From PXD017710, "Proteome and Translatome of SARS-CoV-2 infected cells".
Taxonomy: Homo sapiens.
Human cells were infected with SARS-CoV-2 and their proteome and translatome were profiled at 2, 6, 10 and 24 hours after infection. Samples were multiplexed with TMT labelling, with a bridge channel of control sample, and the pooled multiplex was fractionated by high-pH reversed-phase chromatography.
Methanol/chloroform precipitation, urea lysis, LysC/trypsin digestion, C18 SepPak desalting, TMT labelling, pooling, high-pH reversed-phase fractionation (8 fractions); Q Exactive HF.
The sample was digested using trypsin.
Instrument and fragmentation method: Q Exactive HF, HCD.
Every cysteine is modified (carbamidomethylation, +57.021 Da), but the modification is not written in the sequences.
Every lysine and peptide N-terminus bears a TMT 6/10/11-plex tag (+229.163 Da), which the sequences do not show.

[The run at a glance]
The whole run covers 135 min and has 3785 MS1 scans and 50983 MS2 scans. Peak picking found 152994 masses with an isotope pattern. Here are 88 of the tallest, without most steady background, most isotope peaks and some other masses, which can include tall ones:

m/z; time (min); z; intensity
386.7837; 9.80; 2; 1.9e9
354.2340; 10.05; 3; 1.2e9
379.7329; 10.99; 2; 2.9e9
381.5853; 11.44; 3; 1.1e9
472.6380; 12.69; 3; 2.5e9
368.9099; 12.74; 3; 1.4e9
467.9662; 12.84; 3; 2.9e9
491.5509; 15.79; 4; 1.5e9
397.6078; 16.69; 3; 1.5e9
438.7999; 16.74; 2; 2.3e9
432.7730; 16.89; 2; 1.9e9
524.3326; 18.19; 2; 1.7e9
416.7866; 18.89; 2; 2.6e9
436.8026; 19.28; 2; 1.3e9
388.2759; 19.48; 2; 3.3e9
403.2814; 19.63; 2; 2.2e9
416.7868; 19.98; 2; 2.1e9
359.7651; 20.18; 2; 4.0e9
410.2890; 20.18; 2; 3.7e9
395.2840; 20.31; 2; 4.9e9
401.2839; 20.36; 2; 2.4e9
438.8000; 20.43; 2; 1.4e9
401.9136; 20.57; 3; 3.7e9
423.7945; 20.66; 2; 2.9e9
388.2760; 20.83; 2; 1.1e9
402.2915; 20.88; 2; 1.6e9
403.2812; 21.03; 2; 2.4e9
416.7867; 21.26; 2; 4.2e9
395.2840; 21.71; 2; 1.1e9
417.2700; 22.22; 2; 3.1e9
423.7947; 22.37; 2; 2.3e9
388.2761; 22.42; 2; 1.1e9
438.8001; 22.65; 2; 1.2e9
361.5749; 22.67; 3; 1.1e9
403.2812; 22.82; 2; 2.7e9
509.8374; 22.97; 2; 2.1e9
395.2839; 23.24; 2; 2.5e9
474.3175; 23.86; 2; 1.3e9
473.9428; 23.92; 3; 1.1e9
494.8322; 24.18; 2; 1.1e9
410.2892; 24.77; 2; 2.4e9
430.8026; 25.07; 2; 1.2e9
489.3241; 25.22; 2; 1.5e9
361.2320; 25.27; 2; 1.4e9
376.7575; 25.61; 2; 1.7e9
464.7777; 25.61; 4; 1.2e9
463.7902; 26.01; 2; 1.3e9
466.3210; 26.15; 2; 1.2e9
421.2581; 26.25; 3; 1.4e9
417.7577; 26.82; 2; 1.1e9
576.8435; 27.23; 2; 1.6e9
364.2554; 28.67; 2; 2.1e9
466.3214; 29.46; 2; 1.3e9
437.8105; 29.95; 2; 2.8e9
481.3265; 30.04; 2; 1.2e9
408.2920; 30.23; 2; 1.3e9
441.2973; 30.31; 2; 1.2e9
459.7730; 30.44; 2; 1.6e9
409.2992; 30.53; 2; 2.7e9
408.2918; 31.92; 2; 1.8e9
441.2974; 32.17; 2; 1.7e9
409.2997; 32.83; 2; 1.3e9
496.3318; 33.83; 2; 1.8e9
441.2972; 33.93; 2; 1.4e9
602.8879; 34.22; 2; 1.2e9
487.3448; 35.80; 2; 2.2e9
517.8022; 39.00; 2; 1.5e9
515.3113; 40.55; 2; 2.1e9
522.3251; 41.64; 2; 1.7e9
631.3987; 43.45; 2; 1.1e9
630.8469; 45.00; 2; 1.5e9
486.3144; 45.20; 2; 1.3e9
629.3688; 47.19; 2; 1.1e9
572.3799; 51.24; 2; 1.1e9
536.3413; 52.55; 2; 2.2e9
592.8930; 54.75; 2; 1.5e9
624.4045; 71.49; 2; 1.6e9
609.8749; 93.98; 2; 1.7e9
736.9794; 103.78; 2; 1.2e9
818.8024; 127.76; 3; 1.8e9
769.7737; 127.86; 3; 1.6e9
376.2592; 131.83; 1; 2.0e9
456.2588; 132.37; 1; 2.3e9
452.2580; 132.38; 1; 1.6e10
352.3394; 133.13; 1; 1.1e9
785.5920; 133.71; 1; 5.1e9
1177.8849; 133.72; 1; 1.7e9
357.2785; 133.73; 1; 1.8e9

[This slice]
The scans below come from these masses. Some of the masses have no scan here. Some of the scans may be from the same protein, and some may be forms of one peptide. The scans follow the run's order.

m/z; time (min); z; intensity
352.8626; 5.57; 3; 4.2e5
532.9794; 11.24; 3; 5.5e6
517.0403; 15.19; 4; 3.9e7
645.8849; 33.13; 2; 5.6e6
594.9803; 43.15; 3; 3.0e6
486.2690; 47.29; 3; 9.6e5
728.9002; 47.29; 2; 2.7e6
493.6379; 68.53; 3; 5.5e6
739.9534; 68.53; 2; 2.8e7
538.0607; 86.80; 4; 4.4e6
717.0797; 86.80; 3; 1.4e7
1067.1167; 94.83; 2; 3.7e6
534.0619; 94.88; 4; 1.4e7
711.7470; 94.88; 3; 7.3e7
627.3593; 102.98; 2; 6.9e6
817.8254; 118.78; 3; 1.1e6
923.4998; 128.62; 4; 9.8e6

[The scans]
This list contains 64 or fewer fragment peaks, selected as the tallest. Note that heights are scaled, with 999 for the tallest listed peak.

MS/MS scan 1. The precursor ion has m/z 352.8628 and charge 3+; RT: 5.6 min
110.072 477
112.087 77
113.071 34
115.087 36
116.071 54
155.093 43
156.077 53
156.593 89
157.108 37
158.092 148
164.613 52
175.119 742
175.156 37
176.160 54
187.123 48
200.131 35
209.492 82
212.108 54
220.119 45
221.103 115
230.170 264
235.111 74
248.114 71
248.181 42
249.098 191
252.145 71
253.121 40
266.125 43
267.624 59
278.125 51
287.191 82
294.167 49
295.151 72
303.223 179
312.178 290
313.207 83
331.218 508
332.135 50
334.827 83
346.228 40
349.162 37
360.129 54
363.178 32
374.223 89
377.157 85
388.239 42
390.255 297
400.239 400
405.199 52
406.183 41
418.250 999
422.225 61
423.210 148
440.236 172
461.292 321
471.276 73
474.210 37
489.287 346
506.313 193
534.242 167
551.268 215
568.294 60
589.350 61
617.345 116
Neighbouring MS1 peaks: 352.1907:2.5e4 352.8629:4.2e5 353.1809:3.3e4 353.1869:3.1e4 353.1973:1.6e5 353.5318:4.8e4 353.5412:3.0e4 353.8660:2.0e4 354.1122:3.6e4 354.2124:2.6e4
Peak annotations: 175.119 = y1+ +R, 312.178 = y2+ +H, 156.593 = y2++, 440.236 = y3+ +Q, 568.294 = y4+ +Q, 331.218 = b1+ +T, 418.250 = b2+ +S, 489.287 = b3+ +A, 617.345 = b4+ +Q, 157.108 = y1-H2O+, 158.092 = y1-NH3+, 294.167 = y2-H2O+, 295.151 = y2-NH3+, 422.225 = y3-H2O+, 423.210 = y3-NH3+, 212.108 = y3-NH3++, 551.268 = y4-NH3+, 400.239 = b2-H2O+, 471.276 = b3-H2O+, 303.223 = a1+, 390.255 = a2+, 461.292 = a3+, 589.350 = a4+, 266.125 = internal QH, 110.072 = imm(H), 112.087 = imm(R-NH3), 230.170 = whole tag
Peptide: TSAQQHR (prob. 99%)
Source protein: EH domain-binding protein 1-like protein 1 (EHBP1L1, Q8N3D4)

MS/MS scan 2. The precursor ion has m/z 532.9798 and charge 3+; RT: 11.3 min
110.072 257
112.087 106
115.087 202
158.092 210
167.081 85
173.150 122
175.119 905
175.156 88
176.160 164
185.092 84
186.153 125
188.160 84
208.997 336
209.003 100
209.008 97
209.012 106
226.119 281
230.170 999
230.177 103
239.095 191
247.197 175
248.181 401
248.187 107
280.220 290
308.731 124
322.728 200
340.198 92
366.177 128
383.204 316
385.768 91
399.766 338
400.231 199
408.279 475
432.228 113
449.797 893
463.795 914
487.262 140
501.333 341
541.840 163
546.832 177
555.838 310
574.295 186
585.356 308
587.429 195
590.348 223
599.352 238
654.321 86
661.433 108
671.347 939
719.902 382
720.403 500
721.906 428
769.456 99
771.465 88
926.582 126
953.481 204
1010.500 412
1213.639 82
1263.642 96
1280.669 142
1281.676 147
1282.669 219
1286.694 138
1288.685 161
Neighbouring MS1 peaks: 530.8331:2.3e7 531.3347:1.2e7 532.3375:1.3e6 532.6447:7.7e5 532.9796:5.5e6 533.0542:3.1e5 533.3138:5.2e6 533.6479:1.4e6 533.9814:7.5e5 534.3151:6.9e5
Peak annotations: 175.119 = y1+ +R, 400.231 = y3+ +PQ, 487.262 = y4+ +S, 574.295 = y5+ +S, 671.347 = y6+ +P, 953.481 = y9+ +PGQ, 1010.500 = y10+ +G, 587.429 = b1+ +K, 322.728 = b2++ +G, 399.766 = b4++ +PG, 926.582 = b5+ +Q, 463.795 = b5++, 555.838 = b7++ +PS, 599.352 = b8++ +S, 158.092 = y1-NH3+, 383.204 = y3-NH3+, 654.321 = y6-NH3+, 546.832 = b7-H2O++, 590.348 = b8-H2O++, 112.087 = imm(R-NH3), 230.170 = whole tag
Peptide: KGPGQPSSPQR (prob. 99%)
Source protein: CD2 antigen cytoplasmic tail-binding protein 2 (CD2BP2, O95400)

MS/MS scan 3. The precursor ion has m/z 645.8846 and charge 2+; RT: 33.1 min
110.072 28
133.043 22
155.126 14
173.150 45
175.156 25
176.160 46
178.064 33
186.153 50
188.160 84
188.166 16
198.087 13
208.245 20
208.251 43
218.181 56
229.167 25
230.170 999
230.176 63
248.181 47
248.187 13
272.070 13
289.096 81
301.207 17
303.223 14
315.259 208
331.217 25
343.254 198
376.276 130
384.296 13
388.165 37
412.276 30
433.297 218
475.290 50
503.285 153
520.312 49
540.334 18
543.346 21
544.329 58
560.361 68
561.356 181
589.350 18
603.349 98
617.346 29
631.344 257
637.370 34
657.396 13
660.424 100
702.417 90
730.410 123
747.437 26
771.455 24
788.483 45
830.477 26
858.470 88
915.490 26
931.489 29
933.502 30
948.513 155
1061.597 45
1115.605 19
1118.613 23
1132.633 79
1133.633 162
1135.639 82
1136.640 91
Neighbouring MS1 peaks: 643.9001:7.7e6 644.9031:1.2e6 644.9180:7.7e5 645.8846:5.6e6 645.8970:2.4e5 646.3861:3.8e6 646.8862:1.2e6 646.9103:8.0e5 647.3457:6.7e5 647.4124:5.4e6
Peak annotations: 376.276 = y1+ +K, 433.297 = y2+ +G, 561.356 = y3+ +Q, 660.424 = y4+ +V, 788.483 = y5+ +Q, 948.513 = y6+ +C, 343.254 = b1+ +I, 503.285 = b2+ +C, 631.344 = b3+ +Q, 730.410 = b4+ +V, 858.470 = b5+ +Q, 915.490 = b6+ +G, 543.346 = y3-H2O+, 544.329 = y3-NH3+, 771.455 = y5-NH3+, 931.489 = y6-NH3+, 315.259 = a1+, 475.290 = a2+, 603.349 = a3+, 702.417 = a4+, 830.477 = a5+, 637.370 = precursor-NH3++, 289.096 = internal CQ, 388.165 = internal CQV, 133.043 = imm(C(cam)), 230.170 = whole tag
Peptide: ICQVQGK (prob. 99%)
Source protein: Serine/threonine-protein phosphatase 4 regulatory subunit 3A (PPP4R3A, Q6IN85) (or a close relative)

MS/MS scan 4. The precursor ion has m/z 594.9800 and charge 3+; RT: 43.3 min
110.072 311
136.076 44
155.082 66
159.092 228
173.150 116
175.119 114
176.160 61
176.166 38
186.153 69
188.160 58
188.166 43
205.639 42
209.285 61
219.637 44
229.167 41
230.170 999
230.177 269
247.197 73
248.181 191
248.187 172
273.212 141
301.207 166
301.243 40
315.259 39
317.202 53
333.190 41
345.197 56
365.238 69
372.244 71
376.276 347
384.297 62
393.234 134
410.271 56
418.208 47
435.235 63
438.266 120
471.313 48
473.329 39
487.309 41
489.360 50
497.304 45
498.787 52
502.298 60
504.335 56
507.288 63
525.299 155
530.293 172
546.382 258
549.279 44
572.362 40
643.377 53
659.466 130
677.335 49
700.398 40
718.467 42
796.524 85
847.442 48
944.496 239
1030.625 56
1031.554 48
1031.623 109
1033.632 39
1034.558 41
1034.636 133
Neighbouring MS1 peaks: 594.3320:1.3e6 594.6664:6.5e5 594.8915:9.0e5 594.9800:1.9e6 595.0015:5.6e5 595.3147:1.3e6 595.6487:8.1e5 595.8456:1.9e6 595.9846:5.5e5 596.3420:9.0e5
Peak annotations: 175.119 = y1+ +R, 435.235 = y3+ +PY, 549.279 = y4+ +N, 677.335 = y5+ +Q, 847.442 = y7+ +GI, 944.496 = y8+ +P, 301.207 = b1+ +A, 438.266 = b2+ +H, 219.637 = b2++, 525.299 = b3+ +S, 418.208 = y3-NH3+, 507.288 = b3-H2O+, 273.212 = a1+, 410.271 = a2+, 497.304 = a3+, 110.072 = imm(H), 136.076 = imm(Y), 159.092 = imm(W), 230.170 = whole tag
Peptide: AHSWQPGIQNPYR (prob. 99%)
Source protein: EH domain-binding protein 1-like protein 1 (EHBP1L1, Q8N3D4)

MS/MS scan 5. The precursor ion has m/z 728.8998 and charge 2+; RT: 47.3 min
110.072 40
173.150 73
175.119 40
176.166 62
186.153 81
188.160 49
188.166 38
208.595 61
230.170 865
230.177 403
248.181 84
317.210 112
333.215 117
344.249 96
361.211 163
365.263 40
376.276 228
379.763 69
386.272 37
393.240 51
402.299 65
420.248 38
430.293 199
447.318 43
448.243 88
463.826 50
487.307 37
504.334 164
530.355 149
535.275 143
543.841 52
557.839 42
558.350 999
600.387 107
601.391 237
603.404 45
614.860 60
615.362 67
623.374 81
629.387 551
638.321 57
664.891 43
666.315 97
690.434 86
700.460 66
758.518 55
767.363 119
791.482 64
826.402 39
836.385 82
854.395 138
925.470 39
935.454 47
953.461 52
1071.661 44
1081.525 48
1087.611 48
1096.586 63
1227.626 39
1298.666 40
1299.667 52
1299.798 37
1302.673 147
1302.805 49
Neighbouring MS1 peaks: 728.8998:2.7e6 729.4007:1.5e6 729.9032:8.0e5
Peak annotations: 376.276 = y1+ +K, 504.334 = y2+ +Q, 603.404 = y3+ +V, 690.434 = y4+ +S, 791.482 = y5+ +T, 1096.586 = y8+ +SSM, 361.211 = b1+ +M, 448.243 = b2+ +S, 535.275 = b3+ +S, 666.315 = b4+ +M, 767.363 = b5+ +T, 854.395 = b6+ +S, 953.461 = b7+ +V, 1081.525 = b8+ +Q, 487.307 = y2-NH3+, 836.385 = b6-H2O+, 935.454 = b7-H2O+, 333.215 = a1+, 420.248 = a2+, 638.321 = a4+, 826.402 = a6+, 925.470 = a7+, 230.170 = whole tag
Peptide: MSSMTSVQK (prob. 99%)
Source protein: ATP-dependent DNA helicase DDX31 (DDX31, Q9H8H2)

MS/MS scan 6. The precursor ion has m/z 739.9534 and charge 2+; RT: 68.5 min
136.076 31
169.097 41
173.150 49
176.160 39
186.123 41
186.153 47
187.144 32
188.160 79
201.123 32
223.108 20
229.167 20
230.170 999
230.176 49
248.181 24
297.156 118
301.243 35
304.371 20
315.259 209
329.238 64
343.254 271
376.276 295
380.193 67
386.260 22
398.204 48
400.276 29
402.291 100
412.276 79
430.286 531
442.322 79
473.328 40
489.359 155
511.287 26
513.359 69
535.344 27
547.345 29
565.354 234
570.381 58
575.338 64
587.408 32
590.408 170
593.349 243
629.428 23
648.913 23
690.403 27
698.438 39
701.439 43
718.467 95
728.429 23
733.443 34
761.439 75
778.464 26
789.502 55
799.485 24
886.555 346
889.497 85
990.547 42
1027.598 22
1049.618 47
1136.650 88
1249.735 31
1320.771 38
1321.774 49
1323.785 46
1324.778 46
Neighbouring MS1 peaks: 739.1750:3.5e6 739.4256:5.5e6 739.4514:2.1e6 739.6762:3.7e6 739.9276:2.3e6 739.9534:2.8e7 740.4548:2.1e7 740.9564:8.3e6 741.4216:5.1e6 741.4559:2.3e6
Peak annotations: 376.276 = y1+ +K, 489.359 = y2+ +L, 590.408 = y3+ +T, 718.467 = y4+ +Q, 789.502 = y5+ +A, 886.555 = y6+ +P, 1049.618 = y7+ +Y, 1136.650 = y8+ +S, 343.254 = b1+ +L, 430.286 = b2+ +S, 593.349 = b3+ +Y, 690.403 = b4+ +P, 761.439 = b5+ +A, 889.497 = b6+ +Q, 990.547 = b7+ +T, 701.439 = y4-NH3+, 412.276 = b2-H2O+, 575.338 = b3-H2O+, 315.259 = a1+, 402.291 = a2+, 565.354 = a3+, 733.443 = a5+, 169.097 = internal PA, 297.156 = internal PAQ, 398.204 = internal PAQT, 511.287 = internal PAQTL, 136.076 = imm(Y), 230.170 = whole tag
Peptide: LSYPAQTLK (prob. 99%)
Source protein: Major facilitator superfamily domain-containing protein 10 (MFSD10, Q14728)

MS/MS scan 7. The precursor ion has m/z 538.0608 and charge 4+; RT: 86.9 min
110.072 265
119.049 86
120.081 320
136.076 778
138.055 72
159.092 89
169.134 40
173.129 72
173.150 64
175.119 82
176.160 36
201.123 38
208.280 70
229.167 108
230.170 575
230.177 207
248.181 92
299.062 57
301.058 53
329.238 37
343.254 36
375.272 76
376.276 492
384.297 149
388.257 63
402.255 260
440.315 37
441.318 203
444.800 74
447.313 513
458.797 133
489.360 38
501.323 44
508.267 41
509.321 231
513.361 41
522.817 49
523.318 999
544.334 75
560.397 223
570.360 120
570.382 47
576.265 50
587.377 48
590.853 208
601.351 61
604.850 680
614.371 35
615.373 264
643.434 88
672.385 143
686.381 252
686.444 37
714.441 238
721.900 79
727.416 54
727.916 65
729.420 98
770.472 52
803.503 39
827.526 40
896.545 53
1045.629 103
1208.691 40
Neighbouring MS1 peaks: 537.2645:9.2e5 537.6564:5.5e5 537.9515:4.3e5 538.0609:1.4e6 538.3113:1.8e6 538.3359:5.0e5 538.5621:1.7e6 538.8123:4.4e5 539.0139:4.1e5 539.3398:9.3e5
Peak annotations: 376.276 = y1+ +K, 447.313 = y2+ +A, 560.397 = y3+ +L, 803.503 = b3+ +KSE, 402.255 = b3++, 458.797 = b4++ +I, 1045.629 = b5+ +E, 523.318 = b5++, 1208.691 = b6+ +Y, 604.850 = b6++, 686.381 = b7++ +Y, 721.900 = b8++ +A, 643.434 = y4-CH4SO+, 136.076 = imm(Y), 230.170 = whole tag
Peptide: KSEIEYYAM[+15.9949]LAK (prob. 99%)
Source protein: Large ribosomal subunit protein eL30 (RPL30, P62888)

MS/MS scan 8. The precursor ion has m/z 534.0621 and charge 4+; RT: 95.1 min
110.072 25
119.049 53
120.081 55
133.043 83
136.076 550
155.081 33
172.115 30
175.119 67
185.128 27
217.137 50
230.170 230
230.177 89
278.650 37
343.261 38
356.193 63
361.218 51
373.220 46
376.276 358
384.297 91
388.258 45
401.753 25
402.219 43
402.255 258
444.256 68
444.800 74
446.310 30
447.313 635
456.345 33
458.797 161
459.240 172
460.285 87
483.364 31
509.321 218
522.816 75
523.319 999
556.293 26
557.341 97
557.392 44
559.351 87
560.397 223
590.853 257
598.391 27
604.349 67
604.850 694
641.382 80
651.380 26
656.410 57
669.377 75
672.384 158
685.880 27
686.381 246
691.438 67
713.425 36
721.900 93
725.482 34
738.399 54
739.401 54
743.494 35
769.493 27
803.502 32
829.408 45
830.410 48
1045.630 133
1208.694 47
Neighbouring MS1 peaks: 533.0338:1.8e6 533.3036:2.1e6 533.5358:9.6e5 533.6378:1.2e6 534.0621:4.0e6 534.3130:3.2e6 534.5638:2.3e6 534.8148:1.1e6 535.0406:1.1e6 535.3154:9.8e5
Against scan 7, this peptide measures about 15.99 Da lighter. Shared peaks include that scan's b5++, b6+, b6++, b7++, b8++, y1+, y2+ and y3+.
Peak annotations: 376.276 = y1+ +K, 447.313 = y2+ +A, 560.397 = y3+ +L, 691.438 = y4+ +M, 803.502 = b3+ +KSE, 402.255 = b3++, 458.797 = b4++ +I, 1045.630 = b5+ +E, 523.319 = b5++, 1208.694 = b6+ +Y, 604.850 = b6++, 686.381 = b7++ +Y, 721.900 = b8++ +A, 185.128 = internal LA, 136.076 = imm(Y), 230.170 = whole tag
Peptide: KSEIEYYAMLAK (prob. 99%)
Source protein: Large ribosomal subunit protein eL30 (RPL30, P62888)

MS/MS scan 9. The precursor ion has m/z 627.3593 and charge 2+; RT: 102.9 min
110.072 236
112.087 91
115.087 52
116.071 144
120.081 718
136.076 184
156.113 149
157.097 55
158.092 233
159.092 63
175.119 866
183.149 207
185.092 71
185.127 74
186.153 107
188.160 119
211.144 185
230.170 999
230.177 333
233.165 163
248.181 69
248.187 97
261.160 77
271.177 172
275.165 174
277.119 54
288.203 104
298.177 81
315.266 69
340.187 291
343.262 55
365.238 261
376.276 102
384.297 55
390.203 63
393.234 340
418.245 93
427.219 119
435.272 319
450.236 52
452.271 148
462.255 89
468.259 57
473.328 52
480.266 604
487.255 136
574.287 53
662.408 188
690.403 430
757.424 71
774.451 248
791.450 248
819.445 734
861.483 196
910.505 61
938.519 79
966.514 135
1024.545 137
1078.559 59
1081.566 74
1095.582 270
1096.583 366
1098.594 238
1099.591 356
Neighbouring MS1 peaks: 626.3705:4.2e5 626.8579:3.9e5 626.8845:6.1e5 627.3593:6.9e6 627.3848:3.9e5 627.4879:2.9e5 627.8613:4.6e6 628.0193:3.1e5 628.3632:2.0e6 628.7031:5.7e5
Peak annotations: 175.119 = y1+ +R, 288.203 = y2+ +L, 435.272 = y3+ +F, 774.451 = y6+ +PLE, 861.483 = y7+ +S, 393.234 = b1+ +Y, 480.266 = b2+ +S, 690.403 = b4+ +PL, 819.445 = b5+ +E, 966.514 = b6+ +F, 158.092 = y1-NH3+, 271.177 = y2-NH3+, 418.245 = y3-NH3+, 757.424 = y6-NH3+, 462.255 = b2-H2O+, 365.238 = a1+, 452.271 = a2+, 662.408 = a4+, 791.450 = a5+, 938.519 = a6+, 157.097 = internal SP-CO, 183.149 = internal PL-CO, 185.092 = internal SP, 211.144 = internal PL, 233.165 = internal FL-CO, 261.160 = internal FL, 277.119 = internal EF, 298.177 = internal SPL, 340.187 = internal PLE, 390.203 = internal LEF, 427.219 = internal SPLE, 487.255 = internal PLEF, 112.087 = imm(R-NH3), 120.081 = imm(F), 136.076 = imm(Y), 230.170 = whole tag
Peptide: YSPLEFLR (prob. 99%)
Source protein: Elongation factor-like GTPase 1 (EFL1, Q7Z2Z2)

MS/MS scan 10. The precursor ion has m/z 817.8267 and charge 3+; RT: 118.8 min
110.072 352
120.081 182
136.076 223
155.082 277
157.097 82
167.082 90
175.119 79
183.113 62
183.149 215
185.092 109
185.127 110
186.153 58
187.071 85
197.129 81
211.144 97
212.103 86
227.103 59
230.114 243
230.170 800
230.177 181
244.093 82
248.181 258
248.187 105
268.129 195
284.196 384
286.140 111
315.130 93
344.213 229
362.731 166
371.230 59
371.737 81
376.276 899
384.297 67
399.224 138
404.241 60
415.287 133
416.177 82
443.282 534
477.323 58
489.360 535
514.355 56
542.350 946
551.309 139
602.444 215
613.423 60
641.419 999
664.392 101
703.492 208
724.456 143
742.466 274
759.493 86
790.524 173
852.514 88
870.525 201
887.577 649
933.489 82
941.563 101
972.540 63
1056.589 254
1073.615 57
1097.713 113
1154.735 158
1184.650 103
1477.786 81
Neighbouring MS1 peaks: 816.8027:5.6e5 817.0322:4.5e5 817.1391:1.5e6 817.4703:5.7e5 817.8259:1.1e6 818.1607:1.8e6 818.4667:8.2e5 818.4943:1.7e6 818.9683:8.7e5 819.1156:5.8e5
Peak annotations: 376.276 = y1+ +K, 489.360 = y2+ +I, 602.444 = y3+ +L, 703.492 = y4+ +T, 790.524 = y5+ +S, 887.577 = y6+ +P, 1097.713 = y8+ +PL, 1154.735 = y9+ +G, 344.213 = b1+ +N, 443.282 = b2+ +V, 542.350 = b3+ +V, 641.419 = b4+ +V, 742.466 = b5+ +T, 870.525 = b6+ +Q, 941.563 = b7+ +A, 1056.589 = b8+ +D, 1184.650 = b9+ +Q, 724.456 = b5-H2O+, 852.514 = b6-H2O+, 415.287 = a2+, 514.355 = a3+, 613.423 = a4+, 155.082 = internal GP, 157.097 = internal PS-CO, 167.082 = internal PS-H2O, 183.149 = internal PL-CO, 185.092 = internal PS, 187.071 = internal AD, 211.144 = internal PL, 212.103 = internal TQ-H2O, 230.114 = internal TQ, 244.093 = internal DQ, 268.129 = internal PST-H2O, 286.140 = internal PST, 315.130 = internal QAD, 399.224 = internal LPST, 416.177 = internal TQAD, 230.170 = whole tag
Peptide: NVVVTQADQIGPLPSTLIK (prob. 99%)
Source protein: Thioredoxin domain-containing protein 15 (TXNDC15, Q96J42)

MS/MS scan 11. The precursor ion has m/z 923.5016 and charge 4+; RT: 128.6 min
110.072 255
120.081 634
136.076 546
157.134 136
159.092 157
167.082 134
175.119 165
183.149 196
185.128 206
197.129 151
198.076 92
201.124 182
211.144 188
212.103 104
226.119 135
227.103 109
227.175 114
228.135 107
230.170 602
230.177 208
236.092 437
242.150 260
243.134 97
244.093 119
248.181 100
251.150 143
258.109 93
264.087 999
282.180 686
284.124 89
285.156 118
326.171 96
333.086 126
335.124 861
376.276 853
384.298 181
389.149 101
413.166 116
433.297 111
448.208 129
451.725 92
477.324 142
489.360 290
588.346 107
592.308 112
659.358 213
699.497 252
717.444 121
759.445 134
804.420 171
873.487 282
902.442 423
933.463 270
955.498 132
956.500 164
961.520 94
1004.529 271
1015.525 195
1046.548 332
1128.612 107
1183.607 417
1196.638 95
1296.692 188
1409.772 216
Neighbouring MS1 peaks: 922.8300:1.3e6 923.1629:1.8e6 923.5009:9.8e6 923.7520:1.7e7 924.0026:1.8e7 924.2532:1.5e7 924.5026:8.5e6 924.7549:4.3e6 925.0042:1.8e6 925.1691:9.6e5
Peak annotations: 376.276 = y1+ +K, 489.360 = y2+ +L, 717.444 = y4+ +NN, 759.445 = b5+, 873.487 = b6+ +N, 1004.529 = b7+ +M, 120.081 = imm(F), 230.170 = whole tag
Peptide: TSLLDNMIGVGDMVLLEPLNEETFINNLK (prob. 60%); else anything else (prob. 40%)
Source protein: Unconventional myosin-Ib (MYO1B, O43795), if the peptide is right

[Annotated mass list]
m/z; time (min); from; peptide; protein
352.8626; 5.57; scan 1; TSAQQHR; EHBP1L1
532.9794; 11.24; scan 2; KGPGQPSSPQR; CD2BP2
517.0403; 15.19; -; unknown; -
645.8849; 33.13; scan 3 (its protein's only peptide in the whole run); ICQVQGK; PPP4R3A (or a close relative) (rests on one peptide)
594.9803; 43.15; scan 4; AHSWQPGIQNPYR; EHBP1L1
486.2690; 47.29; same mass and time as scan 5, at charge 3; MSSMTSVQK; DDX31
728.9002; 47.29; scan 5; MSSMTSVQK; DDX31
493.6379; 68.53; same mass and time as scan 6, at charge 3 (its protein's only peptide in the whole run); LSYPAQTLK; MFSD10 (rests on one peptide)
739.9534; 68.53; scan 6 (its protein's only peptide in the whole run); LSYPAQTLK; MFSD10 (rests on one peptide)
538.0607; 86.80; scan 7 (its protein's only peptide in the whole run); KSEIEYYAM[+15.9949]LAK; RPL30 (rests on one peptide)
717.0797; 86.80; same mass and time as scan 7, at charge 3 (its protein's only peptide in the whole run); KSEIEYYAM[+15.9949]LAK; RPL30 (rests on one peptide)
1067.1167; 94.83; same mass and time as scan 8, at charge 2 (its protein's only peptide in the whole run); KSEIEYYAMLAK; RPL30 (rests on one peptide)
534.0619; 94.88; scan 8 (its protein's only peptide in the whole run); KSEIEYYAMLAK; RPL30 (rests on one peptide)
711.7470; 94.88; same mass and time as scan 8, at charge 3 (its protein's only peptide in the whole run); KSEIEYYAMLAK; RPL30 (rests on one peptide)
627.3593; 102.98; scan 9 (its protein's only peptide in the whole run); YSPLEFLR; EFL1 (rests on one peptide)
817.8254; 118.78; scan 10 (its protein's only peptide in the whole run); NVVVTQADQIGPLPSTLIK; TXNDC15 (rests on one peptide)
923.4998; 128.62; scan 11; TSLLDNMIGVGDMVLLEPLNEETFINNLK (uncertain); MYO1B, if the peptide is right

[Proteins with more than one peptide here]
- Scans 1 and 4: 2 peptides of EH domain-binding protein 1-like protein 1 (EHBP1L1, Q8N3D4). These scans cover residues 55-67 and 1457-1463 of its 1523 residues.